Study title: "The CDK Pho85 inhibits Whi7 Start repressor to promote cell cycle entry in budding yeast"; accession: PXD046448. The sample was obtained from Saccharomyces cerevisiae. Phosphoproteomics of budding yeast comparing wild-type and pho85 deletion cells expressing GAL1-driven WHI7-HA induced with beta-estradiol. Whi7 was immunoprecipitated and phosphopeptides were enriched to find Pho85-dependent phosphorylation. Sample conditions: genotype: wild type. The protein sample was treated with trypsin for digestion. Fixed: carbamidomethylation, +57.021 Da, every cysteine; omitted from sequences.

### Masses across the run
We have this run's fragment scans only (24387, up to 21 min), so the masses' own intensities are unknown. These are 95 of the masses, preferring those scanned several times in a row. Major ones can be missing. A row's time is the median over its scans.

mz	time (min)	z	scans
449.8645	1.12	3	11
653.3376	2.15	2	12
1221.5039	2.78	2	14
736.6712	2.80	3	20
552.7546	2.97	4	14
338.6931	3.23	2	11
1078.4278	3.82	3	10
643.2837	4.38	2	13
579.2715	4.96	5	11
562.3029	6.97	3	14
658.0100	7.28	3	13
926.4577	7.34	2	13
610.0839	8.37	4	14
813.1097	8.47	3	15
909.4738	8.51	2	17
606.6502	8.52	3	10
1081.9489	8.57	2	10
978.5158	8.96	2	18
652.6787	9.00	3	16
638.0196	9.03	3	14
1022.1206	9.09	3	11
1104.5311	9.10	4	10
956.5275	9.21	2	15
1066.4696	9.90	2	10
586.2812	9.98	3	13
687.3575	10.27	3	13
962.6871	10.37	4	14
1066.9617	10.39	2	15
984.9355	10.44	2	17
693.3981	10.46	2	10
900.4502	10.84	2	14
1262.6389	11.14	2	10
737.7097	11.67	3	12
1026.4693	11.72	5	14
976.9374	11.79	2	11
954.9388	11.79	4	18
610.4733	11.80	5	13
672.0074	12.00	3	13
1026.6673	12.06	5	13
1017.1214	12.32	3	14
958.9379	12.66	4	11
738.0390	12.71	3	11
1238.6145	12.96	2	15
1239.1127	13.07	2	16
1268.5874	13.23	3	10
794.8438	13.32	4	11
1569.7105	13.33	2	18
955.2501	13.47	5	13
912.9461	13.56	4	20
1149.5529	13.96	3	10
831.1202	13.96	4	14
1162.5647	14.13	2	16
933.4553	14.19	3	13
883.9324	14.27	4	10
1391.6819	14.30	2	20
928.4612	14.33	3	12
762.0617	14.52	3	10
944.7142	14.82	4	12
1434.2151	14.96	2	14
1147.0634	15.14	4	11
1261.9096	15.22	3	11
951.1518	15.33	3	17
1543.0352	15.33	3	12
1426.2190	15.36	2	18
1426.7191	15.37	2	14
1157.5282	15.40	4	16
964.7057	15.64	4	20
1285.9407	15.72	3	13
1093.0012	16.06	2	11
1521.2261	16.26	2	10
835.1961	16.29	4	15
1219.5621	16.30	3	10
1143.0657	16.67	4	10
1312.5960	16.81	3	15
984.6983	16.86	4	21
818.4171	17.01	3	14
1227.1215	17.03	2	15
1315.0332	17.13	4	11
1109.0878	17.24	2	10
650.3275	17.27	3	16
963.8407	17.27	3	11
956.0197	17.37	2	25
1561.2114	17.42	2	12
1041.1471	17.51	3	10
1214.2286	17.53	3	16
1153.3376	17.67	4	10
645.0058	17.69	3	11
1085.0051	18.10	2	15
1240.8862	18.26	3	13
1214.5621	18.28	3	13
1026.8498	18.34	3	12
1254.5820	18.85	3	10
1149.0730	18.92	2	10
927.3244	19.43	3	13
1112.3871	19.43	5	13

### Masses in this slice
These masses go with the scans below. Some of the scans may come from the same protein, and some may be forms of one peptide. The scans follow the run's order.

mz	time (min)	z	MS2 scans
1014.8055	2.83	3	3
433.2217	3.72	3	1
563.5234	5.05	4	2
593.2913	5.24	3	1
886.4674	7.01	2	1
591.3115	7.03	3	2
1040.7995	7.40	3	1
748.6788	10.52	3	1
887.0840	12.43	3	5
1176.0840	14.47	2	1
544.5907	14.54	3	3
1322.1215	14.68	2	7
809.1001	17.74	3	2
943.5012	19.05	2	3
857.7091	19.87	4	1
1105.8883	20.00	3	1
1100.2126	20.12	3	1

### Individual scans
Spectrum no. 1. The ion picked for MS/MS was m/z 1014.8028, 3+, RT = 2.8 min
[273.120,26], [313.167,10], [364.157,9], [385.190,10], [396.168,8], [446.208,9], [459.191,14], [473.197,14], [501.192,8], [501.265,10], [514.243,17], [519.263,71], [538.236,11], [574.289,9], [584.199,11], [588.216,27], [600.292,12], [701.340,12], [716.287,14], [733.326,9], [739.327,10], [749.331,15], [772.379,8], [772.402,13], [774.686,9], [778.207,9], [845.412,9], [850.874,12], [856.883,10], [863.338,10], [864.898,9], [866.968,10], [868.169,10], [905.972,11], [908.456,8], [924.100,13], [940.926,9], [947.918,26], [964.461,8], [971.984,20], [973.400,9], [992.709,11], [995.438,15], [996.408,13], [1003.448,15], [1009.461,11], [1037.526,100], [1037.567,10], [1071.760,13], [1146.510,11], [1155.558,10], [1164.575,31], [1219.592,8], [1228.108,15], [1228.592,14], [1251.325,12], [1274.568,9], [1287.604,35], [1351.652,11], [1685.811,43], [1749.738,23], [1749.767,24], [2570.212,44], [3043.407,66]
Leading candidate: SGQAEDQQQQQQHQQQQPPAAAEGEAPK, probability 90%
Peak assignments:
[273.120,26] b3, [313.167,10] ?, [364.157,9] ?, [385.190,10] ?, [396.168,8] ?, [446.208,9] ?, [459.191,14] ?, [473.197,14] b5, [501.192,8] EDQQ internal, [501.265,10] y5, [514.243,17] ?, [519.263,71] y11(2+), [538.236,11] ?, [574.289,9] y12-H2O(2+), [584.199,11] ?, [588.216,27] b6, [600.292,12] ?, [701.340,12] y7, [716.287,14] b7, [733.326,9] ?, [739.327,10] ?, [749.331,15] ?, [772.379,8] y8, [772.402,13] ?, [774.686,9] ?, [778.207,9] ?, [845.412,9] ?, [850.874,12] ?, [856.883,10] ?, [863.338,10] ?, [864.898,9] ?, [866.968,10] ?, [868.169,10] ?, [905.972,11] ?, [908.456,8] ?, [924.100,13] y25(3+), [940.926,9] ?, [947.918,26] ?, [964.461,8] ?, [971.984,20] y18(2+), [973.400,9] ?, [992.709,11] ?, [995.438,15] ?, [996.408,13] ?, [1003.448,15] b17(2+), [1009.461,11] ?, [1037.526,100] y11, [1037.567,10] ?, [1071.760,13] ?, [1146.510,11] ?, [1155.558,10] y21-NH3(2+), [1164.575,31] ?, [1219.592,8] y22-NH3(2+), [1228.108,15] y22(2+), [1228.592,14] ?, [1251.325,12] ?, [1274.568,9] ?, [1287.604,35] ?, [1351.652,11] ?, [1685.811,43] ?, [1749.738,23] ?, [1749.767,24] b15, [2570.212,44] y23, [3043.407,66] ?

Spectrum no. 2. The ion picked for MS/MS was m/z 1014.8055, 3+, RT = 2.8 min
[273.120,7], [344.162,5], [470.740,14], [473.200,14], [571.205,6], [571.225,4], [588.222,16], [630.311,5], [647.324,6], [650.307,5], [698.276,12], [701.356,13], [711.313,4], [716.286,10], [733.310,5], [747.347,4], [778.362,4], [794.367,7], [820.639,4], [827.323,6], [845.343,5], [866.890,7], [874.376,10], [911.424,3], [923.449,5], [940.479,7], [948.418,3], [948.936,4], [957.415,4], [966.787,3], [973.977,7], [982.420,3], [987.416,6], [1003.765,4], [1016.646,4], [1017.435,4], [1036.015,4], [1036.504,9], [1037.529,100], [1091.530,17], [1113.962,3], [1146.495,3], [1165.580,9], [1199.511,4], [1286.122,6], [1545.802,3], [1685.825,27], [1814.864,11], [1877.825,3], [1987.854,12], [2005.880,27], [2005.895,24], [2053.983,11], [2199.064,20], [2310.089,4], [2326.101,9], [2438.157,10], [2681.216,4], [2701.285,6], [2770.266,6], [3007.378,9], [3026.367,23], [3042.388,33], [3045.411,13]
Same precursor as scan 1 and at about the same time. The peaks in common include scan 1's b3, b5, b6, b7, y7 and y11.
Leading candidate: SGQAEDQQQQQQHQQQQPPAAAEGEAPK, probability 99%
Peak assignments:
[273.120,7] b3, [344.162,5] b4, [470.740,14] y10(2+), [473.200,14] b5, [571.205,6] b6-NH3, [571.225,4] ?, [588.222,16] b6, [630.311,5] y6, [647.324,6] y13(2+), [650.307,5] ?, [698.276,12] b7-H2O, [701.356,13] y7, [711.313,4] ?, [716.286,10] b7, [733.310,5] ?, [747.347,4] ?, [778.362,4] ?, [794.367,7] ?, [820.639,4] ?, [827.323,6] b8-NH3, [845.343,5] ?, [866.890,7] ?, [874.376,10] ?, [911.424,3] ?, [923.449,5] y10-NH3, [940.479,7] y10, [948.418,3] ?, [948.936,4] ?, [957.415,4] ?, [966.787,3] y26(3+), [973.977,7] ?, [982.420,3] ?, [987.416,6] ?, [1003.765,4] ?, [1016.646,4] ?, [1017.435,4] ?, [1036.015,4] y19(2+), [1036.504,9] ?, [1037.529,100] y11, [1091.530,17] y20-NH3(2+), [1113.962,3] ?, [1146.495,3] ?, [1165.580,9] y12, [1199.511,4] ?, [1286.122,6] ?, [1545.802,3] ?, [1685.825,27] ?, [1814.864,11] y17, [1877.825,3] b16, [1987.854,12] b17-H2O, [2005.880,27] b17, [2005.895,24] ?, [2053.983,11] y19-NH3, [2199.064,20] y20, [2310.089,4] y21-NH3, [2326.101,9] ?, [2438.157,10] y22-NH3, [2681.216,4] y24-H2O, [2701.285,6] ?, [2770.266,6] y25, [3007.378,9] ?, [3026.367,23] ?, [3042.388,33] precursor, [3045.411,13] ?

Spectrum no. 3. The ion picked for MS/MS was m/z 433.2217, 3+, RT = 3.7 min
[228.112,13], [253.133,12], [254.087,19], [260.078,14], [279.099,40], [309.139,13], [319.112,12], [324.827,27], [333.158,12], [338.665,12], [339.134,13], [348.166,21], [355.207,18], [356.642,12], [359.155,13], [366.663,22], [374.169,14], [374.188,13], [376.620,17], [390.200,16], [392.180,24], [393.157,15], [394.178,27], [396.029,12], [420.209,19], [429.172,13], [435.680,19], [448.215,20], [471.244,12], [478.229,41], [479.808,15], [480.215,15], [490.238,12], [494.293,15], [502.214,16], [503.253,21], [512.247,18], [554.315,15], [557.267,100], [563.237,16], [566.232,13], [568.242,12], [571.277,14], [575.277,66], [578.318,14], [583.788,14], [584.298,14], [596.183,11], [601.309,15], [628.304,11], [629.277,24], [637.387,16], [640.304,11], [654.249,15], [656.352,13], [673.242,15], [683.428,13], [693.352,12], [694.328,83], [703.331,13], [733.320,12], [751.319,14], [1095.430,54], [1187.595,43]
Leading candidate: LYDIVHSDAHK, probability 90%
Peak assignments:
[228.112,13] ?, [253.133,12] ?, [254.087,19] ?, [260.078,14] ?, [279.099,40] ?, [309.139,13] ?, [319.112,12] ?, [324.827,27] ?, [333.158,12] ?, [338.665,12] y6-H2O(2+), [339.134,13] ?, [348.166,21] ?, [355.207,18] y3, [356.642,12] ?, [359.155,13] ?, [366.663,22] ?, [374.169,14] b3-H2O, [374.188,13] ?, [376.620,17] ?, [390.200,16] ?, [392.180,24] b3, [393.157,15] ?, [394.178,27] ?, [396.029,12] ?, [420.209,19] ?, [429.172,13] ?, [435.680,19] ?, [448.215,20] ?, [471.244,12] ?, [478.229,41] ?, [479.808,15] ?, [480.215,15] ?, [490.238,12] ?, [494.293,15] ?, [502.214,16] ?, [503.253,21] ?, [512.247,18] ?, [554.315,15] ?, [557.267,100] y5, [563.237,16] ?, [566.232,13] ?, [568.242,12] ?, [571.277,14] ?, [575.277,66] ?, [578.318,14] ?, [583.788,14] y10-H2O(2+), [584.298,14] ?, [596.183,11] ?, [601.309,15] ?, [628.304,11] ?, [629.277,24] ?, [637.387,16] ?, [640.304,11] ?, [654.249,15] ?, [656.352,13] ?, [673.242,15] ?, [683.428,13] ?, [693.352,12] ?, [694.328,83] y6, [703.331,13] ?, [733.320,12] ?, [751.319,14] ?, [1095.430,54] ?, [1187.595,43] ?

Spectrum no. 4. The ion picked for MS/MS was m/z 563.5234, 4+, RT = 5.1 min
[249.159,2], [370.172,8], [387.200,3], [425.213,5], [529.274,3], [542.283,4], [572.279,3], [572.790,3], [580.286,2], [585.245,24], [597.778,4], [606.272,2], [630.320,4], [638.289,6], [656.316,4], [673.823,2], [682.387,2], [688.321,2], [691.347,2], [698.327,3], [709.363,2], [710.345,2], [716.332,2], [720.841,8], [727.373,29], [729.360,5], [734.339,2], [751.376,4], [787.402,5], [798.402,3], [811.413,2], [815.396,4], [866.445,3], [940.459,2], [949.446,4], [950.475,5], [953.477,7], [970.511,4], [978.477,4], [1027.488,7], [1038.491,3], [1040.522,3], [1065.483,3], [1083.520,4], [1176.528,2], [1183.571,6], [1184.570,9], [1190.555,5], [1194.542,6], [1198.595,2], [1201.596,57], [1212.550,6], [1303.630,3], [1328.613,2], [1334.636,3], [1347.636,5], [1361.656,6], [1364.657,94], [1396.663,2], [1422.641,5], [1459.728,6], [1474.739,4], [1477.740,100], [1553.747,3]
Leading candidate: EESKEKSEHQVELICSYR, probability 90%
Peak assignments:
[249.159,2] ?, [370.172,8] ?, [387.200,3] ?, [425.213,5] y3, [529.274,3] ?, [542.283,4] ?, [572.279,3] ?, [572.790,3] ?, [580.286,2] ?, [585.245,24] y4, [597.778,4] b10-H2O(2+), [606.272,2] ?, [630.320,4] ?, [638.289,6] ?, [656.316,4] b11(2+), [673.823,2] ?, [682.387,2] ?, [688.321,2] ?, [691.347,2] ?, [698.327,3] y5, [709.363,2] ?, [710.345,2] ?, [716.332,2] ?, [720.841,8] b12(2+), [727.373,29] ?, [729.360,5] ?, [734.339,2] ?, [751.376,4] ?, [787.402,5] ?, [798.402,3] ?, [811.413,2] y6, [815.396,4] ?, [866.445,3] ?, [940.459,2] y7, [949.446,4] ?, [950.475,5] ?, [953.477,7] y15(2+), [970.511,4] ?, [978.477,4] ?, [1027.488,7] ?, [1038.491,3] ?, [1040.522,3] ?, [1065.483,3] ?, [1083.520,4] ?, [1176.528,2] ?, [1183.571,6] ?, [1184.570,9] ?, [1190.555,5] ?, [1194.542,6] b10-H2O, [1198.595,2] ?, [1201.596,57] ?, [1212.550,6] b10, [1303.630,3] ?, [1328.613,2] ?, [1334.636,3] ?, [1347.636,5] ?, [1361.656,6] ?, [1364.657,94] ?, [1396.663,2] ?, [1422.641,5] b12-H2O, [1459.728,6] ?, [1474.739,4] ?, [1477.740,100] ?, [1553.747,3] b13

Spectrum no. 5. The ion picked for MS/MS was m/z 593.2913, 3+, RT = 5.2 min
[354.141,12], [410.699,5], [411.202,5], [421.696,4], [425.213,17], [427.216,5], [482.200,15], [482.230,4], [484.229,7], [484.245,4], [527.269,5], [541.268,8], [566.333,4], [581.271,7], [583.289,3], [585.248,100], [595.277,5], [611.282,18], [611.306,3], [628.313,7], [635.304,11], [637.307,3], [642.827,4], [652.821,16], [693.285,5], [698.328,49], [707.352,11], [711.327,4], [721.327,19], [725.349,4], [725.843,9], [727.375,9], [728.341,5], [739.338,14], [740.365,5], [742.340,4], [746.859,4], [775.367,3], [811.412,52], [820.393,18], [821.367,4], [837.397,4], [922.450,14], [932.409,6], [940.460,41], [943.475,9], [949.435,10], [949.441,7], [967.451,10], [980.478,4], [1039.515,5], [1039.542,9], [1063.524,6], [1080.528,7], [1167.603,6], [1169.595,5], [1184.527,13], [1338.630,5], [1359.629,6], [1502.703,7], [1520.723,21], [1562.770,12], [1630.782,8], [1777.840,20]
Against scan 4, this peptide measures about 473.21 Da lighter. Recurring here: that scan's y3, y4, y5, y6 and y7. Shifted by that mass, divided by the ion's charge: that scan's b10 to 739.338 (b6 here), b12(2+) to 484.229 (b8(2+) here), b13 to 1080.528 (b9 here).
Leading candidate: EKSEHQVELICSYR, probability 99%
Peak assignments:
[354.141,12] SEH internal, [410.699,5] b7-H2O(2+), [411.202,5] b7-H2O(2+) 13C, [421.696,4] ?, [425.213,17] y3, [427.216,5] ?, [482.200,15] SEHQ internal, [482.230,4] ?, [484.229,7] b8(2+), [484.245,4] ?, [527.269,5] ?, [541.268,8] ?, [566.333,4] ?, [581.271,7] ?, [583.289,3] a5, [585.248,100] y4, [595.277,5] ?, [611.282,18] b5, [611.306,3] ?, [628.313,7] ?, [635.304,11] ?, [637.307,3] ?, [642.827,4] ?, [652.821,16] y10(2+), [693.285,5] ?, [698.328,49] y5, [707.352,11] ?, [711.327,4] ?, [721.327,19] b6-H2O, [725.349,4] ?, [725.843,9] ?, [727.375,9] ?, [728.341,5] ?, [739.338,14] b6, [740.365,5] ?, [742.340,4] ?, [746.859,4] ?, [775.367,3] ?, [811.412,52] y6, [820.393,18] b7-H2O, [821.367,4] b7-NH3, [837.397,4] ?, [922.450,14] y7-H2O, [932.409,6] ?, [940.460,41] y7, [943.475,9] ?, [949.435,10] b8-H2O, [949.441,7] ?, [967.451,10] b8, [980.478,4] ?, [1039.515,5] y8, [1039.542,9] ?, [1063.524,6] b9-NH3, [1080.528,7] b9, [1167.603,6] y9, [1169.595,5] ?, [1184.527,13] ?, [1338.630,5] ?, [1359.629,6] ?, [1502.703,7] y12-H2O, [1520.723,21] y12, [1562.770,12] ?, [1630.782,8] y13-H2O, [1777.840,20] ?

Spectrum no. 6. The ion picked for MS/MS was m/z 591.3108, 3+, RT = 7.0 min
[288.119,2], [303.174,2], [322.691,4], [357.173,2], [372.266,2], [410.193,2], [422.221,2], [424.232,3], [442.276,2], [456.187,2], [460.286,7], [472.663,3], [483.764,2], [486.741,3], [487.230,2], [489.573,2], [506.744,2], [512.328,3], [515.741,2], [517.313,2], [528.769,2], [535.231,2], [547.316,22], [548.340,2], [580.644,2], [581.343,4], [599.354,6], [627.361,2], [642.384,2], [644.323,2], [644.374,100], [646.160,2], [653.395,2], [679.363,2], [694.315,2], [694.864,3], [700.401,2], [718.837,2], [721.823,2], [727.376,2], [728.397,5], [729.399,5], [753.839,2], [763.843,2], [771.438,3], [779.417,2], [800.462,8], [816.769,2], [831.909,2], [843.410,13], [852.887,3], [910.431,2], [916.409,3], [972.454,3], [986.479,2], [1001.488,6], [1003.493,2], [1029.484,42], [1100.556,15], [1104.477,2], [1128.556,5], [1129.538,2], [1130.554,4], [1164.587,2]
Leading candidate: IRLESEDEGVPSTAIR, probability 99%
Peak assignments:
[288.119,2] ?, [303.174,2] ?, [322.691,4] y6(2+), [357.173,2] ?, [372.266,2] ?, [410.193,2] ?, [422.221,2] b7(2+), [424.232,3] ?, [442.276,2] y4-H2O, [456.187,2] ?, [460.286,7] y4, [472.663,3] ?, [483.764,2] ?, [486.741,3] b8(2+), [487.230,2] ?, [489.573,2] ?, [506.744,2] ?, [512.328,3] b4, [515.741,2] ?, [517.313,2] ?, [528.769,2] ?, [535.231,2] ?, [547.316,22] y5, [548.340,2] ?, [580.644,2] ?, [581.343,4] b5-H2O, [599.354,6] b5, [627.361,2] ?, [642.384,2] ?, [644.323,2] ?, [644.374,100] y6, [646.160,2] ?, [653.395,2] ?, [679.363,2] ?, [694.315,2] ?, [694.864,3] ?, [700.401,2] a6, [718.837,2] ?, [721.823,2] ?, [727.376,2] ?, [728.397,5] b6, [729.399,5] ?, [753.839,2] ?, [763.843,2] ?, [771.438,3] ?, [779.417,2] ?, [800.462,8] y8, [816.769,2] ?, [831.909,2] ?, [843.410,13] b7, [852.887,3] ?, [910.431,2] ?, [916.409,3] ?, [972.454,3] b8, [986.479,2] ?, [1001.488,6] a9, [1003.493,2] ?, [1029.484,42] b9, [1100.556,15] a10, [1104.477,2] ?, [1128.556,5] b10, [1129.538,2] ?, [1130.554,4] ?, [1164.587,2] ?

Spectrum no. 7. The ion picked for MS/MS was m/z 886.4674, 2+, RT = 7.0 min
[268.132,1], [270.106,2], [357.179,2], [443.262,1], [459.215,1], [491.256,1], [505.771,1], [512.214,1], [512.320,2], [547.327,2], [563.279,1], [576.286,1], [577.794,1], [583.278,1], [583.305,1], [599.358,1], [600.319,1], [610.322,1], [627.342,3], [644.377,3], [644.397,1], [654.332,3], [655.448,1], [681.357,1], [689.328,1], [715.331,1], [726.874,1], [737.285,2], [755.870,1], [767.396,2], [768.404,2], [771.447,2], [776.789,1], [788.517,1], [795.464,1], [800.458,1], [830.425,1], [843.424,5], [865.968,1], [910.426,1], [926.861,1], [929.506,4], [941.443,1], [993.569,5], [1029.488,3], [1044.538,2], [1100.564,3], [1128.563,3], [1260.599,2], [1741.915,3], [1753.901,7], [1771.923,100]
The same neutral mass as scan 6, in a different charge state and at about the same time. The peaks in common include scan 6's b4, b5, b7, b9, b10, y5, y6 and y8.
Leading candidate: IRLESEDEGVPSTAIR, probability 99%
Peak assignments:
[268.132,1] ?, [270.106,2] ?, [357.179,2] ?, [443.262,1] y4-NH3, [459.215,1] ?, [491.256,1] ?, [505.771,1] ?, [512.214,1] ?, [512.320,2] b4, [547.327,2] y5, [563.279,1] ?, [576.286,1] ?, [577.794,1] ?, [583.278,1] ?, [583.305,1] ?, [599.358,1] b5, [600.319,1] ?, [610.322,1] ?, [627.342,3] y6-NH3, [644.377,3] y6, [644.397,1] ?, [654.332,3] ?, [655.448,1] ?, [681.357,1] ?, [689.328,1] ?, [715.331,1] ?, [726.874,1] ?, [737.285,2] ?, [755.870,1] ?, [767.396,2] ?, [768.404,2] ?, [771.447,2] ?, [776.789,1] ?, [788.517,1] ?, [795.464,1] ?, [800.458,1] y8, [830.425,1] ?, [843.424,5] b7, [865.968,1] ?, [910.426,1] ?, [926.861,1] ?, [929.506,4] y9, [941.443,1] ?, [993.569,5] ?, [1029.488,3] b9, [1044.538,2] y10, [1100.564,3] a10, [1128.563,3] b10, [1260.599,2] y12, [1741.915,3] ?, [1753.901,7] ?, [1771.923,100] precursor

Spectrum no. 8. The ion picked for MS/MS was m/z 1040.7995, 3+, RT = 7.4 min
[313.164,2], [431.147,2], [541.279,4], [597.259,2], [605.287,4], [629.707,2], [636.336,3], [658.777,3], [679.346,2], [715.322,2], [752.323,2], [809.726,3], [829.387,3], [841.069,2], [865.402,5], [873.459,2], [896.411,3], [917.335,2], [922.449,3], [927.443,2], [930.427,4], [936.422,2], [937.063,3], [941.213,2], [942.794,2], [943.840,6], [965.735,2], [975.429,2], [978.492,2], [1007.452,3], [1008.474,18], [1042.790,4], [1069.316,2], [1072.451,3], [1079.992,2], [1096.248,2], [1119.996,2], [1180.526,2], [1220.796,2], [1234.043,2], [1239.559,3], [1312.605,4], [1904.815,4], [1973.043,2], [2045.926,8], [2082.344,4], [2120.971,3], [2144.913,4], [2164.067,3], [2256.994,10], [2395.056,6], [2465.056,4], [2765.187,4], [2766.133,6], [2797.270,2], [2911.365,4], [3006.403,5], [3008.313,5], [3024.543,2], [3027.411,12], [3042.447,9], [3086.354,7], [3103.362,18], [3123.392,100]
Leading candidate: not identified

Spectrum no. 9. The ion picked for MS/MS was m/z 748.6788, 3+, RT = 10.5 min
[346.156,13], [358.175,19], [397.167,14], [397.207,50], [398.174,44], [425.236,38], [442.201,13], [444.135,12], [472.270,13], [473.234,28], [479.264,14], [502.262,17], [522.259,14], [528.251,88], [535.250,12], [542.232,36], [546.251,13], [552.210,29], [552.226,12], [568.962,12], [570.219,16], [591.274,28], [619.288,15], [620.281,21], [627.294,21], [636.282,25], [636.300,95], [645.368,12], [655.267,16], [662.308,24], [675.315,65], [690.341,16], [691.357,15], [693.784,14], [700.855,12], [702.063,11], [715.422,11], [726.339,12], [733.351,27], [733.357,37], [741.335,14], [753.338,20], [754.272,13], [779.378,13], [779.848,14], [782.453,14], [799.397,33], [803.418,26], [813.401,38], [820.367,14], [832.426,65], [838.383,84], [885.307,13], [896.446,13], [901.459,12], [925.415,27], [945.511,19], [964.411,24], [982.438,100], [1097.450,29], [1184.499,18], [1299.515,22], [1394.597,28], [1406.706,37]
Leading candidate: YKNTEPVLDSDGSYFMYSK, probability 99%
Peak assignments:
[346.156,13] ?, [358.175,19] b6-H2O(2+), [397.167,14] ?, [397.207,50] y3, [398.174,44] SYF internal, [425.236,38] ?, [442.201,13] ?, [444.135,12] ?, [472.270,13] ?, [473.234,28] KNTE internal, [479.264,14] ?, [502.262,17] ?, [522.259,14] b9-NH3(2+), [528.251,88] y4, [535.250,12] ?, [542.232,36] ?, [546.251,13] ?, [552.210,29] ?, [552.226,12] ?, [568.962,12] ?, [570.219,16] ?, [591.274,28] ?, [619.288,15] ?, [620.281,21] ?, [627.294,21] ?, [636.282,25] ?, [636.300,95] b5, [645.368,12] ?, [655.267,16] ?, [662.308,24] ?, [675.315,65] y5, [690.341,16] ?, [691.357,15] ?, [693.784,14] ?, [700.855,12] ?, [702.063,11] ?, [715.422,11] ?, [726.339,12] ?, [733.351,27] b6, [733.357,37] ?, [741.335,14] ?, [753.338,20] ?, [754.272,13] ?, [779.378,13] ?, [779.848,14] ?, [782.453,14] ?, [799.397,33] ?, [803.418,26] ?, [813.401,38] ?, [820.367,14] y6-H2O, [832.426,65] b7, [838.383,84] y6, [885.307,13] ?, [896.446,13] ?, [901.459,12] ?, [925.415,27] y7, [945.511,19] b8, [964.411,24] y8-H2O, [982.438,100] y8, [1097.450,29] y9, [1184.499,18] y10, [1299.515,22] y11, [1394.597,28] y12-H2O, [1406.706,37] ?

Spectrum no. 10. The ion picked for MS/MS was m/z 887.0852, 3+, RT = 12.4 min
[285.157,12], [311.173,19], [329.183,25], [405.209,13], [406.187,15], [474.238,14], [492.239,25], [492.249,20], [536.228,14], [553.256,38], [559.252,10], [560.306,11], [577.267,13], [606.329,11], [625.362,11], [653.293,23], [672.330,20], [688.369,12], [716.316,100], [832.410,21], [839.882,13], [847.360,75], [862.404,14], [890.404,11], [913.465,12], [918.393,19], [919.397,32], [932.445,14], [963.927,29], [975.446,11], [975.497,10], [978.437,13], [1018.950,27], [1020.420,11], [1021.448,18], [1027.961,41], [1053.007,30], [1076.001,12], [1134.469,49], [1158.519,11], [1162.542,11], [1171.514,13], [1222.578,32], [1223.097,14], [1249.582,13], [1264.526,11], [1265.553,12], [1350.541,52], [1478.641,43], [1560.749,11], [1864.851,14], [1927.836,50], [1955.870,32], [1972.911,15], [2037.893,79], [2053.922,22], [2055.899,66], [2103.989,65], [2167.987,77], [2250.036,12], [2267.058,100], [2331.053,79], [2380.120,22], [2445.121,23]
Leading candidate: NTLYLQM[Dioxidation]SSLKSEDTALYYCAR, probability 30%
Peak assignments:
[285.157,12] ?, [311.173,19] b3-H2O, [329.183,25] b3, [405.209,13] ?, [406.187,15] y3, [474.238,14] b4-H2O, [492.239,25] ?, [492.249,20] b4, [536.228,14] ?, [553.256,38] ?, [559.252,10] ?, [560.306,11] ?, [577.267,13] ?, [606.329,11] ?, [625.362,11] ?, [653.293,23] ?, [672.330,20] ?, [688.369,12] ?, [716.316,100] ?, [832.410,21] ?, [839.882,13] ?, [847.360,75] ?, [862.404,14] ?, [890.404,11] ?, [913.465,12] ?, [918.393,19] ?, [919.397,32] ?, [932.445,14] ?, [963.927,29] y16(2+), [975.446,11] ?, [975.497,10] ?, [978.437,13] ?, [1018.950,27] y17-H2O(2+), [1020.420,11] ?, [1021.448,18] ?, [1027.961,41] y17(2+), [1053.007,30] ?, [1076.001,12] y18-NH3(2+), [1134.469,49] ?, [1158.519,11] ?, [1162.542,11] ?, [1171.514,13] ?, [1222.578,32] y20(2+), [1223.097,14] ?, [1249.582,13] ?, [1264.526,11] ?, [1265.553,12] ?, [1350.541,52] ?, [1478.641,43] ?, [1560.749,11] ?, [1864.851,14] ?, [1927.836,50] ?, [1955.870,32] ?, [1972.911,15] ?, [2037.893,79] y17-NH3, [2053.922,22] ?, [2055.899,66] ?, [2103.989,65] ?, [2167.987,77] y18, [2250.036,12] ?, [2267.058,100] ?, [2331.053,79] y19, [2380.120,22] ?, [2445.121,23] ?

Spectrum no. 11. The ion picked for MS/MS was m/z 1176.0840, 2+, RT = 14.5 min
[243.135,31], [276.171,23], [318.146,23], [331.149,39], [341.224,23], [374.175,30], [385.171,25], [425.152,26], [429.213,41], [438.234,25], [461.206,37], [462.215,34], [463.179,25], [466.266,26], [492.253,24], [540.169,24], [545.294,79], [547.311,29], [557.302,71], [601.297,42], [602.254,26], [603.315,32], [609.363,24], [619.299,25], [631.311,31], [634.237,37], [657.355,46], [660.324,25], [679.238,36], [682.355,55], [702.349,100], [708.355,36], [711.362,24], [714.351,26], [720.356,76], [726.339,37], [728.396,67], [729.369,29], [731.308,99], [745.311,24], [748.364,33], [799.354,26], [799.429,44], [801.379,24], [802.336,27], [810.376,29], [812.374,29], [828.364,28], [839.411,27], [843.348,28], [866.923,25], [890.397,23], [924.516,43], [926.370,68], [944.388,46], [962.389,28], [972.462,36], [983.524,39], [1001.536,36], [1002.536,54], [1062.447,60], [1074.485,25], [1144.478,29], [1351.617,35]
Leading candidate: LEWVATISSGGLYTYYPDSVK selected as M+2, probability 80%
Peak assignments:
[243.135,31] b2, [276.171,23] ?, [318.146,23] ?, [331.149,39] ?, [341.224,23] ?, [374.175,30] ?, [385.171,25] ?, [425.152,26] ?, [429.213,41] b3, [438.234,25] ?, [461.206,37] ?, [462.215,34] ?, [463.179,25] ?, [466.266,26] ?, [492.253,24] ?, [540.169,24] ?, [545.294,79] y5, [547.311,29] ?, [557.302,71] ?, [601.297,42] ?, [602.254,26] ?, [603.315,32] ?, [609.363,24] ?, [619.299,25] ?, [631.311,31] ?, [634.237,37] ?, [657.355,46] ?, [660.324,25] ?, [679.238,36] ?, [682.355,55] b6-H2O, [702.349,100] ?, [708.355,36] y6, [711.362,24] ?, [714.351,26] ?, [720.356,76] ?, [726.339,37] ?, [728.396,67] ?, [729.369,29] ?, [731.308,99] ?, [745.311,24] ?, [748.364,33] ?, [799.354,26] ?, [799.429,44] ?, [801.379,24] ?, [802.336,27] ?, [810.376,29] ?, [812.374,29] ?, [828.364,28] ?, [839.411,27] ?, [843.348,28] ?, [866.923,25] y16-H2O(2+), [890.397,23] ?, [924.516,43] ?, [926.370,68] ?, [944.388,46] ?, [962.389,28] ?, [972.462,36] y8, [983.524,39] ?, [1001.536,36] ?, [1002.536,54] ?, [1062.447,60] ?, [1074.485,25] ?, [1144.478,29] ?, [1351.617,35] ?

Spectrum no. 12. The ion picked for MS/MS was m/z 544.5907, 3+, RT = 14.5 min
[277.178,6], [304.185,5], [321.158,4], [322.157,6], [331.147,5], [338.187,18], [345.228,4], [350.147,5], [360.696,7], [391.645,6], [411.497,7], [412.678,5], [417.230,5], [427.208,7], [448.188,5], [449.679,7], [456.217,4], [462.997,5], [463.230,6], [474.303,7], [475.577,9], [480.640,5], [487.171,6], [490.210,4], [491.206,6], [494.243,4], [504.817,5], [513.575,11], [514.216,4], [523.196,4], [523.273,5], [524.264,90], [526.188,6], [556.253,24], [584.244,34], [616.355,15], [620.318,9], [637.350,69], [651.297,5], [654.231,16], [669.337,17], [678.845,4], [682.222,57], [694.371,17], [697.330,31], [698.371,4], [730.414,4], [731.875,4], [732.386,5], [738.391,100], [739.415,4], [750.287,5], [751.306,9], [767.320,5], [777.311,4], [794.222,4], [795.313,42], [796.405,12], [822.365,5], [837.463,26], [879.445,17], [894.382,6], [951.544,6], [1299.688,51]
Leading candidate: AYT[Phospho]HEIVTLWYR, probability 98%
Peak assignments:
[277.178,6] ?, [304.185,5] ?, [321.158,4] y2-NH3, [322.157,6] ?, [331.147,5] ?, [338.187,18] y2, [345.228,4] ?, [350.147,5] ?, [360.696,7] y5-H2O(2+), [391.645,6] ?, [411.497,7] ?, [412.678,5] ?, [417.230,5] ?, [427.208,7] ?, [448.188,5] ?, [449.679,7] ?, [456.217,4] ?, [462.997,5] ?, [463.230,6] ?, [474.303,7] ?, [475.577,9] ?, [480.640,5] ?, [487.171,6] ?, [490.210,4] ?, [491.206,6] ?, [494.243,4] ?, [504.817,5] ?, [513.575,11] ?, [514.216,4] ?, [523.196,4] ?, [523.273,5] ?, [524.264,90] y3, [526.188,6] ?, [556.253,24] ?, [584.244,34] b5-H3PO4, [616.355,15] ?, [620.318,9] y4-NH3, [637.350,69] y4, [651.297,5] ?, [654.231,16] a5, [669.337,17] ?, [678.845,4] ?, [682.222,57] b5, [694.371,17] ?, [697.330,31] b6-H3PO4, [698.371,4] ?, [730.414,4] ?, [731.875,4] y11-H3PO4(2+), [732.386,5] ?, [738.391,100] y5, [739.415,4] ?, [750.287,5] ?, [751.306,9] ?, [767.320,5] a6, [777.311,4] b6-H2O, [794.222,4] ?, [795.313,42] b6, [796.405,12] b7-H3PO4, [822.365,5] ?, [837.463,26] y6, [879.445,17] ?, [894.382,6] b7, [951.544,6] ?, [1299.688,51] y10-H3PO4

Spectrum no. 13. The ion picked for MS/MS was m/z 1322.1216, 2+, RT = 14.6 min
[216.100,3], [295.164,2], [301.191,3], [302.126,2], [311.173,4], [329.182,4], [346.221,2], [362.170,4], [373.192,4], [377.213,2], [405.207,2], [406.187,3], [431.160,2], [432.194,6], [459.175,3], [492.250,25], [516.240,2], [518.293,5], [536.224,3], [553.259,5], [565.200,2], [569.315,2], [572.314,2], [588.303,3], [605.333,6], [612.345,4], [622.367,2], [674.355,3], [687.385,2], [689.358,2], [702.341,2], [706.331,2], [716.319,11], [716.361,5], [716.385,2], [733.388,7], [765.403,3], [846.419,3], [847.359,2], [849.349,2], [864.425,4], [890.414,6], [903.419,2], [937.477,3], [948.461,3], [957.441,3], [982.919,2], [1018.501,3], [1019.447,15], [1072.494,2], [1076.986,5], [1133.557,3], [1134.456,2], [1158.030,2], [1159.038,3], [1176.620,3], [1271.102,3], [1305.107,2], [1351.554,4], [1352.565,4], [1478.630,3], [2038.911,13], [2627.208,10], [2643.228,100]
Leading candidate: NTLYLQM[Oxidation]SSLKSEDTALYYCAR, probability 90%
Peak assignments:
[216.100,3] b2, [295.164,2] ?, [301.191,3] a3, [302.126,2] ?, [311.173,4] b3-H2O, [329.182,4] b3, [346.221,2] ?, [362.170,4] ?, [373.192,4] ?, [377.213,2] ?, [405.207,2] ?, [406.187,3] y3, [431.160,2] ?, [432.194,6] ?, [459.175,3] ?, [492.250,25] b4, [516.240,2] ?, [518.293,5] ?, [536.224,3] ?, [553.259,5] ?, [565.200,2] ?, [569.315,2] ?, [572.314,2] ?, [588.303,3] b5-NH3, [605.333,6] b5, [612.345,4] ?, [622.367,2] ?, [674.355,3] ?, [687.385,2] ?, [689.358,2] ?, [702.341,2] ?, [706.331,2] ?, [716.319,11] ?, [716.361,5] b6-NH3, [716.385,2] ?, [733.388,7] b6, [765.403,3] ?, [846.419,3] ?, [847.359,2] ?, [849.349,2] ?, [864.425,4] b15(2+), [890.414,6] ?, [903.419,2] ?, [937.477,3] ?, [948.461,3] ?, [957.441,3] ?, [982.919,2] ?, [1018.501,3] ?, [1019.447,15] ?, [1072.494,2] ?, [1076.986,5] ?, [1133.557,3] ?, [1134.456,2] ?, [1158.030,2] y19(2+), [1159.038,3] ?, [1176.620,3] ?, [1271.102,3] ?, [1305.107,2] ?, [1351.554,4] ?, [1352.565,4] ?, [1478.630,3] ?, [2038.911,13] y17, [2627.208,10] ?, [2643.228,100] precursor

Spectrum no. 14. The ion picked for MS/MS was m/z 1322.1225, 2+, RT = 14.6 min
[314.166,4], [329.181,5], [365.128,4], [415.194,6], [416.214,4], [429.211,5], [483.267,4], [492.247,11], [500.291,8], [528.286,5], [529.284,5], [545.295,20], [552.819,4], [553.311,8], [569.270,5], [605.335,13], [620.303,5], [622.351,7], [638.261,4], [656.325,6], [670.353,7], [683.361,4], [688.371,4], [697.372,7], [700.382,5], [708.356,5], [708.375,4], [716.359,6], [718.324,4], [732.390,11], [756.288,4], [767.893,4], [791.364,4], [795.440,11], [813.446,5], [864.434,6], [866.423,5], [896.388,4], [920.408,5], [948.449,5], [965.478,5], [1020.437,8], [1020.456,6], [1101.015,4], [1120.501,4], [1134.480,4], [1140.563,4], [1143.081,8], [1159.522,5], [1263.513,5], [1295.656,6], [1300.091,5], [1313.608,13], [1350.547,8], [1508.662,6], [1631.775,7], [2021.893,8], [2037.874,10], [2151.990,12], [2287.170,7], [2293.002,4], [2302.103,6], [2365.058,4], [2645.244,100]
Same precursor as scan 13 and at about the same time. Recurring here: scan 13's b3, b4 and b5.
Leading candidate: NTLYLQM[Oxidation]SSLKSEDTALYYCAR, probability 60%
Peak assignments:
[314.166,4] ?, [329.181,5] b3, [365.128,4] ?, [415.194,6] ?, [416.214,4] ?, [429.211,5] ?, [483.267,4] ?, [492.247,11] b4, [500.291,8] ?, [528.286,5] ?, [529.284,5] ?, [545.295,20] ?, [552.819,4] ?, [553.311,8] ?, [569.270,5] ?, [605.335,13] b5, [620.303,5] ?, [622.351,7] ?, [638.261,4] ?, [656.325,6] ?, [670.353,7] ?, [683.361,4] ?, [688.371,4] ?, [697.372,7] ?, [700.382,5] ?, [708.356,5] ?, [708.375,4] ?, [716.359,6] b6-NH3, [718.324,4] ?, [732.390,11] ?, [756.288,4] ?, [767.893,4] ?, [791.364,4] ?, [795.440,11] ?, [813.446,5] ?, [864.434,6] ?, [866.423,5] ?, [896.388,4] ?, [920.408,5] ?, [948.449,5] ?, [965.478,5] ?, [1020.437,8] ?, [1020.456,6] ?, [1101.015,4] ?, [1120.501,4] ?, [1134.480,4] ?, [1140.563,4] ?, [1143.081,8] ?, [1159.522,5] ?, [1263.513,5] ?, [1295.656,6] b11, [1300.091,5] ?, [1313.608,13] precursor-NH3(2+), [1350.547,8] ?, [1508.662,6] ?, [1631.775,7] ?, [2021.893,8] y17-NH3, [2037.874,10] ?, [2151.990,12] y18, [2287.170,7] ?, [2293.002,4] ?, [2302.103,6] ?, [2365.058,4] ?, [2645.244,100] ?

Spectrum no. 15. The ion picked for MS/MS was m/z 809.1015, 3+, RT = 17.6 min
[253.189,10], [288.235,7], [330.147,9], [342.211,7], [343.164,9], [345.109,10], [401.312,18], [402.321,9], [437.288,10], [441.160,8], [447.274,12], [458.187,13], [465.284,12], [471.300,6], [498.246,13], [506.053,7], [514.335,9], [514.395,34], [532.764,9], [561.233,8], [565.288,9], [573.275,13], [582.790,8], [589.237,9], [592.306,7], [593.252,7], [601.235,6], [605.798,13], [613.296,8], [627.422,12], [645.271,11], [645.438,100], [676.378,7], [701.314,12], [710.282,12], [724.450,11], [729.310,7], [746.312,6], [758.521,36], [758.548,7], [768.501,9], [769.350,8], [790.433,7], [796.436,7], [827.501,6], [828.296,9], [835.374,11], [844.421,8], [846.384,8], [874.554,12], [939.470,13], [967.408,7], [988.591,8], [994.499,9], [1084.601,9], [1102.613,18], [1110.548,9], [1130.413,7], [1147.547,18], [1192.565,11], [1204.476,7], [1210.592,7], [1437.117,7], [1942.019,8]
Leading candidate: no confident match

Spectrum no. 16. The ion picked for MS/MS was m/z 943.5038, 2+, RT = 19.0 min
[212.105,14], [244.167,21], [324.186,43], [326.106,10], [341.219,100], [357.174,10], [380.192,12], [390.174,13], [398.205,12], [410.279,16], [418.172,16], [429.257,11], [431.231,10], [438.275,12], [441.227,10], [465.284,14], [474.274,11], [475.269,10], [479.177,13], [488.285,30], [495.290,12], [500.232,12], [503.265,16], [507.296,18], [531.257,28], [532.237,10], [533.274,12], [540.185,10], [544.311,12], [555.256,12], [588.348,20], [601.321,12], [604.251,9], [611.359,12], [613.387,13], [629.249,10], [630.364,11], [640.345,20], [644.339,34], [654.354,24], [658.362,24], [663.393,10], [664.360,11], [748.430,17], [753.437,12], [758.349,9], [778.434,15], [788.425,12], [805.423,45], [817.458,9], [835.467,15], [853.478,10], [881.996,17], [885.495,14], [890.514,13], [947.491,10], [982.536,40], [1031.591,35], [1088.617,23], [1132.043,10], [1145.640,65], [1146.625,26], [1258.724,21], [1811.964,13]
Leading candidate: CAAPDLLGGPSVFIFPPK, probability 90%
Peak assignments:
[212.105,14] GGP internal, [244.167,21] y2, [324.186,43] ?, [326.106,10] ?, [341.219,100] y3, [357.174,10] ?, [380.192,12] ?, [390.174,13] ?, [398.205,12] ?, [410.279,16] ?, [418.172,16] ?, [429.257,11] ?, [431.231,10] PSVF internal, [438.275,12] ?, [441.227,10] ?, [465.284,14] ?, [474.274,11] ?, [475.269,10] ?, [479.177,13] ?, [488.285,30] y4, [495.290,12] ?, [500.232,12] ?, [503.265,16] ?, [507.296,18] y9-H2O(2+), [531.257,28] ?, [532.237,10] ?, [533.274,12] ?, [540.185,10] ?, [544.311,12] PSVFI internal, [555.256,12] ?, [588.348,20] ?, [601.321,12] ?, [604.251,9] ?, [611.359,12] ?, [613.387,13] ?, [629.249,10] ?, [630.364,11] ?, [640.345,20] ?, [644.339,34] ?, [654.354,24] ?, [658.362,24] ?, [663.393,10] ?, [664.360,11] ?, [748.430,17] y6, [753.437,12] ?, [758.349,9] ?, [778.434,15] ?, [788.425,12] ?, [805.423,45] ?, [817.458,9] ?, [835.467,15] ?, [853.478,10] ?, [881.996,17] ?, [885.495,14] ?, [890.514,13] ?, [947.491,10] ?, [982.536,40] ?, [1031.591,35] y9, [1088.617,23] y10, [1132.043,10] ?, [1145.640,65] y11, [1146.625,26] ?, [1258.724,21] y12, [1811.964,13] ?

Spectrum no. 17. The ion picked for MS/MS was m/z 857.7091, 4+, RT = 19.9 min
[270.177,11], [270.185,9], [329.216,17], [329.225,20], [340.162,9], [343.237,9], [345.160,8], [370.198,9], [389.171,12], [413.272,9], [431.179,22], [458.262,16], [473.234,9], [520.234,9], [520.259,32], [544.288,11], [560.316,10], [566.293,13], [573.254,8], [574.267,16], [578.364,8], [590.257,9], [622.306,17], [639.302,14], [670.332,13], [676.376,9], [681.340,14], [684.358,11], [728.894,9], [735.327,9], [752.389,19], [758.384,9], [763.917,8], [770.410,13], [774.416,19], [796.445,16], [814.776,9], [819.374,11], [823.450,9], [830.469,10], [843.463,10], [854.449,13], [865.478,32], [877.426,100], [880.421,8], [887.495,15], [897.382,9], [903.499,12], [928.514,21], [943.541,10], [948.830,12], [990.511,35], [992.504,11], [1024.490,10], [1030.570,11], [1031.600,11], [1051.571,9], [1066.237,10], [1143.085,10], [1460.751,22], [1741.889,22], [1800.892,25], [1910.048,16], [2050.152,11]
Leading candidate: SKIETELTKISDDILSVLDSHLIPSATTGESK, probability 90%
Peak assignments:
[270.177,11] ?, [270.185,9] ?, [329.216,17] b3, [329.225,20] ?, [340.162,9] ?, [343.237,9] LTK internal, [345.160,8] ?, [370.198,9] ?, [389.171,12] ?, [413.272,9] ?, [431.179,22] ISDD internal, [458.262,16] b4, [473.234,9] ?, [520.234,9] ?, [520.259,32] ?, [544.288,11] ?, [560.316,10] ?, [566.293,13] ?, [573.254,8] ?, [574.267,16] ?, [578.364,8] ?, [590.257,9] ?, [622.306,17] y6, [639.302,14] ?, [670.332,13] b6-H2O, [676.376,9] ?, [681.340,14] ?, [684.358,11] ?, [728.894,9] ?, [735.327,9] ?, [752.389,19] ?, [758.384,9] ?, [763.917,8] ?, [770.410,13] ?, [774.416,19] ?, [796.445,16] ?, [814.776,9] ?, [819.374,11] ?, [823.450,9] ?, [830.469,10] ?, [843.463,10] ?, [854.449,13] ?, [865.478,32] ?, [877.426,100] y9, [880.421,8] ?, [887.495,15] b16(2+), [897.382,9] ?, [903.499,12] ?, [928.514,21] b17-NH3(2+), [943.541,10] ?, [948.830,12] ?, [990.511,35] y10, [992.504,11] ?, [1024.490,10] ?, [1030.570,11] b9, [1031.600,11] ?, [1051.571,9] ?, [1066.237,10] ?, [1143.085,10] y22(2+), [1460.751,22] b13, [1741.889,22] y17, [1800.892,25] ?, [1910.048,16] ?, [2050.152,11] ?

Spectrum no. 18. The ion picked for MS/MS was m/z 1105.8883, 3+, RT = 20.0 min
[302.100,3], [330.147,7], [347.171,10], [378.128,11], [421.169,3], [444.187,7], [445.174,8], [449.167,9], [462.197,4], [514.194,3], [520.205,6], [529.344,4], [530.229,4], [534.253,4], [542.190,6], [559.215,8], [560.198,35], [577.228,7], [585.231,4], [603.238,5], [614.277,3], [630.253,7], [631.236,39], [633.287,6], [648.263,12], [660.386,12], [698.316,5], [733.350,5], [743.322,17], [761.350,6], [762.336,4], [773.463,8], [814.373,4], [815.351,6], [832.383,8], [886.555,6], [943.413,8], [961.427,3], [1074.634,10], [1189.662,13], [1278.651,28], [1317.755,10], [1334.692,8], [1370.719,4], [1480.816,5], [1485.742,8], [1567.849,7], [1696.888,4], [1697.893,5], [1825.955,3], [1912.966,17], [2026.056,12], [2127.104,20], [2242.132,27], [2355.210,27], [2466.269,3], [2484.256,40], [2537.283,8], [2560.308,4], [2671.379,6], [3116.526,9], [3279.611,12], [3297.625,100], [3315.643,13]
Leading candidate: QAFDDAIAELDTLSEESYKDSTLIMQLLR, probability 99%
Peak assignments:
[302.100,3] DDA internal, [330.147,7] b3-NH3, [347.171,10] b3, [378.128,11] FDD internal, [421.169,3] ?, [444.187,7] b4-H2O, [445.174,8] b4-NH3, [449.167,9] AFDD internal, [462.197,4] b4, [514.194,3] ?, [520.205,6] ?, [529.344,4] y4, [530.229,4] ?, [534.253,4] ?, [542.190,6] ?, [559.215,8] b5-H2O, [560.198,35] b5-NH3, [577.228,7] b5, [585.231,4] ?, [603.238,5] ?, [614.277,3] ?, [630.253,7] b6-H2O, [631.236,39] b6-NH3, [633.287,6] ?, [648.263,12] b6, [660.386,12] y5, [698.316,5] ?, [733.350,5] a7, [743.322,17] ?, [761.350,6] b7, [762.336,4] ?, [773.463,8] y6, [814.373,4] b8-H2O, [815.351,6] b8-NH3, [832.383,8] b8, [886.555,6] y7, [943.413,8] b9-H2O, [961.427,3] b9, [1074.634,10] y9, [1189.662,13] y10, [1278.651,28] ?, [1317.755,10] y11, [1334.692,8] y23(2+), [1370.719,4] ?, [1480.816,5] y12, [1485.742,8] ?, [1567.849,7] y13, [1696.888,4] y14, [1697.893,5] y14 13C, [1825.955,3] ?, [1912.966,17] y16, [2026.056,12] y17, [2127.104,20] y18, [2242.132,27] y19, [2355.210,27] y20, [2466.269,3] ?, [2484.256,40] y21, [2537.283,8] y22-H2O, [2560.308,4] ?, [2671.379,6] ?, [3116.526,9] y27, [3279.611,12] ?, [3297.625,100] ?, [3315.643,13] precursor

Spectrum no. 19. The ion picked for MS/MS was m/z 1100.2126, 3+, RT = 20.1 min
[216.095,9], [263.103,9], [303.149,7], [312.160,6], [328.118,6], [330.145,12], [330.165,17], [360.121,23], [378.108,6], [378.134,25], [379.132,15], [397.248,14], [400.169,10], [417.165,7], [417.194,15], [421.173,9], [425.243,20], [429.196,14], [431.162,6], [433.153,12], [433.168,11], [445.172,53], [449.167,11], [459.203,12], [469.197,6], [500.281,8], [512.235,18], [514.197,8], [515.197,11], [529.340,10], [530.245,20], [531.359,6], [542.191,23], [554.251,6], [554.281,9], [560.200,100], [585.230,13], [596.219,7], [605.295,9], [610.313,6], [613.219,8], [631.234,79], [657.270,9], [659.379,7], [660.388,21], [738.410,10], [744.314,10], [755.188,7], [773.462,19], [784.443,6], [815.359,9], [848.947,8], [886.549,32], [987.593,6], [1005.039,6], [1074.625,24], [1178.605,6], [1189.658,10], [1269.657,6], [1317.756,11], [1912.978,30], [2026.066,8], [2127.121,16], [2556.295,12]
Relative to scan 18, this peptide measures about 17.03 Da lighter. Shared peaks include that scan's y6, y7, y9, y10, y11, y16, y17 and y18. Moved by the same mass: that scan's b3 to 330.145, b4 to 445.172, b5 to 560.200, b6 to 631.234, b7 to 744.314.
Leading candidate: [Gln->pyro-Glu]-QAFDDAIAELDTLSEESYKDSTLIMQLLR, probability 99%
Peak assignments:
[216.095,9] ?, [263.103,9] FD internal, [303.149,7] ?, [312.160,6] ?, [328.118,6] ?, [330.145,12] b3, [330.165,17] LDT internal, [360.121,23] ?, [378.108,6] ?, [378.134,25] ?, [379.132,15] ?, [397.248,14] ?, [400.169,10] ?, [417.165,7] ?, [417.194,15] DTLS internal, [421.173,9] ?, [425.243,20] ?, [429.196,14] AELD internal, [431.162,6] ?, [433.153,12] SEES internal, [433.168,11] ?, [445.172,53] b4, [449.167,11] AFDD internal, [459.203,12] ?, [469.197,6] ?, [500.281,8] ?, [512.235,18] ?, [514.197,8] ?, [515.197,11] ?, [529.340,10] y4, [530.245,20] ?, [531.359,6] ?, [542.191,23] b5-H2O, [554.251,6] ?, [554.281,9] ?, [560.200,100] b5, [585.230,13] ?, [596.219,7] ?, [605.295,9] ?, [610.313,6] ?, [613.219,8] b6-H2O, [631.234,79] b6, [657.270,9] ?, [659.379,7] y11(2+), [660.388,21] y5, [738.410,10] ?, [744.314,10] b7, [755.188,7] ?, [773.462,19] y6, [784.443,6] y13(2+), [815.359,9] b8, [848.947,8] y14(2+), [886.549,32] y7, [987.593,6] y8, [1005.039,6] ?, [1074.625,24] y9, [1178.605,6] ?, [1189.658,10] y10, [1269.657,6] y22-NH3(2+), [1317.756,11] y11, [1912.978,30] y16, [2026.066,8] y17, [2127.121,16] y18, [2556.295,12] ?

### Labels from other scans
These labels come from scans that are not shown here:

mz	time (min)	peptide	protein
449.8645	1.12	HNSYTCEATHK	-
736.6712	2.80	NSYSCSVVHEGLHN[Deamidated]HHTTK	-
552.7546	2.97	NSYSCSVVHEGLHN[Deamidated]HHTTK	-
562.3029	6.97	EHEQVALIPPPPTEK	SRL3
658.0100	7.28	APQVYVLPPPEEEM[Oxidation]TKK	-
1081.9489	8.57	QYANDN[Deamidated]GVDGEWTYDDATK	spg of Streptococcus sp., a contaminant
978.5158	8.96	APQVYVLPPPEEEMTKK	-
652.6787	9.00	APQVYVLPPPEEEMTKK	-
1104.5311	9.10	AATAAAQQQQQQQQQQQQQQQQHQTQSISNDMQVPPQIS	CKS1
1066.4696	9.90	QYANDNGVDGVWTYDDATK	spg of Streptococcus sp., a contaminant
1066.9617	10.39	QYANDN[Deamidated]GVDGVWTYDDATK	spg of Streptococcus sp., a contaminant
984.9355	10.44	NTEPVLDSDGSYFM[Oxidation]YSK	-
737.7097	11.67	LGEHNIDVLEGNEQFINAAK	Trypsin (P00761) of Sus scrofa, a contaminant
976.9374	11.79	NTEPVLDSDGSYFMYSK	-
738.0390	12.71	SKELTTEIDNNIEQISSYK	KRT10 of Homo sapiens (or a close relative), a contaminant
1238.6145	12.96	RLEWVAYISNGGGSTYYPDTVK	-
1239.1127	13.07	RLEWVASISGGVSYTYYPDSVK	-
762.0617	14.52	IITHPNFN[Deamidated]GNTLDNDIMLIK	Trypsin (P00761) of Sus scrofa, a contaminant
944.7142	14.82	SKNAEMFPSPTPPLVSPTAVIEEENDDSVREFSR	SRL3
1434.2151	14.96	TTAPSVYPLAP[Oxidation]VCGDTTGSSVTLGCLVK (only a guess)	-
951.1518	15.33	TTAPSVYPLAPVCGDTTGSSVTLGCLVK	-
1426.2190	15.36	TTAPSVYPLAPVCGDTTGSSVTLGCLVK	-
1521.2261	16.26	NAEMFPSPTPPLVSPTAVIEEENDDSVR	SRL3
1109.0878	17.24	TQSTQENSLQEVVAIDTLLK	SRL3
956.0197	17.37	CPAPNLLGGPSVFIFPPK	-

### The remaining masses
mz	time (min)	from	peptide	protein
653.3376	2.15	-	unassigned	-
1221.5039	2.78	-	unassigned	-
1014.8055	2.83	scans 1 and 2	SGQAEDQQQQQQHQQQQPPAAAEGEAPK	BMH1
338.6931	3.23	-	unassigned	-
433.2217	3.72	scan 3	LYDIVHSDAHK	CDC28
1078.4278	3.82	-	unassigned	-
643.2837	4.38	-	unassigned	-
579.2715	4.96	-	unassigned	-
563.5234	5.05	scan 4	EESKEKSEHQVELICSYR	BMH1
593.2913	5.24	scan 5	EKSEHQVELICSYR	BMH1
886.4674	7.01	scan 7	IRLESEDEGVPSTAIR	CDC28
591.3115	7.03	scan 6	IRLESEDEGVPSTAIR	CDC28
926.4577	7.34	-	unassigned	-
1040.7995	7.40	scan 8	unassigned	-
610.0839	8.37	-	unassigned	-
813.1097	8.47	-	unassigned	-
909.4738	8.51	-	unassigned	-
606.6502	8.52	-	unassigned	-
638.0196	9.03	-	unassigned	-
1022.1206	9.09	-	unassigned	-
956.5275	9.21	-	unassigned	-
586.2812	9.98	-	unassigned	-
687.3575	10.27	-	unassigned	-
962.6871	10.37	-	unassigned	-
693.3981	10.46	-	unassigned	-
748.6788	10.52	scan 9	YKNTEPVLDSDGSYFMYSK	-
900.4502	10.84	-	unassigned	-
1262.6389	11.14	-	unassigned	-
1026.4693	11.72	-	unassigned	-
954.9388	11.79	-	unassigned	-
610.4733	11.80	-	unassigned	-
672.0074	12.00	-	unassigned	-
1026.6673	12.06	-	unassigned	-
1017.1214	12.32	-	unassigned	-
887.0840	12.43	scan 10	NTLYLQM[Dioxidation]SSLKSEDTALYYCAR (only a guess)	-
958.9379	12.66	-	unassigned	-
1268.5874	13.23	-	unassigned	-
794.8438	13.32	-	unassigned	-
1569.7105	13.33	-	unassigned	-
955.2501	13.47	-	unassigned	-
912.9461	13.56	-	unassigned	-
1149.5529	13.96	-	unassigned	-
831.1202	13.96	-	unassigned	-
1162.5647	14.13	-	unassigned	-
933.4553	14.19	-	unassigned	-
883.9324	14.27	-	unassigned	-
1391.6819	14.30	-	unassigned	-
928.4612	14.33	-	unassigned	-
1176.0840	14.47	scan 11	LEWVATISSGGLYTYYPDSVK selected as M+2 (uncertain)	-
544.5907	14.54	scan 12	AYT[Phospho]HEIVTLWYR	CDC28
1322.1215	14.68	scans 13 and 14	NTLYLQM[Oxidation]SSLKSEDTALYYCAR	-
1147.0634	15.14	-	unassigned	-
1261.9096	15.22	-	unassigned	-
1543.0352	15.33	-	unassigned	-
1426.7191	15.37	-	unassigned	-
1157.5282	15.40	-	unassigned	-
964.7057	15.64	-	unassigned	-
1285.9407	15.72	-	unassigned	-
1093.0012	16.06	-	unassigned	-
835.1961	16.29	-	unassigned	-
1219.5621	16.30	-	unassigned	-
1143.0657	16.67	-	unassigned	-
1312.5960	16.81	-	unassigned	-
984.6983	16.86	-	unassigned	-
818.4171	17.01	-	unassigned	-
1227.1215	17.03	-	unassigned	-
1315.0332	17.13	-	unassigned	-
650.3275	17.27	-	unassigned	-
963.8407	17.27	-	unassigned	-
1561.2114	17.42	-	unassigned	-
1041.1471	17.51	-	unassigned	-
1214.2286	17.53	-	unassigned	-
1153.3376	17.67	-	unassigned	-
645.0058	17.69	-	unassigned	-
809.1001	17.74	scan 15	unassigned	-
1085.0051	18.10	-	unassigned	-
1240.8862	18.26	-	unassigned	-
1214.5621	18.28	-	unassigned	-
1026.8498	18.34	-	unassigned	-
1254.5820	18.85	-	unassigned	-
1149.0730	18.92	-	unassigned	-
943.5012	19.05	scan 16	CAAPDLLGGPSVFIFPPK	-
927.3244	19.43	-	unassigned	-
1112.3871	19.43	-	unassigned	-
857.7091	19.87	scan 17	SKIETELTKISDDILSVLDSHLIPSATTGESK	BMH1 (or a close relative)
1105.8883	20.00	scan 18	QAFDDAIAELDTLSEESYKDSTLIMQLLR	BMH1 (or a close relative)
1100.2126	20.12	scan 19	[Gln->pyro-Glu]-QAFDDAIAELDTLSEESYKDSTLIMQLLR	BMH1 (or a close relative)

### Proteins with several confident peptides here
- Scans 1, 2, 4, 5, 17, 18 and 19: 5 peptides of Protein BMH1 (BMH1, P29311). These scans cover residues 71-120, 199-227 and 240-267 of its 267 residues. 2 of the peptides could also come from a close relative.
- Scans 3, 6, 7 and 12: 3 peptides of Cyclin-dependent kinase 1 (CDC28, P00546). These scans cover residues 42-57, 73-83 and 167-178 of its 298 residues.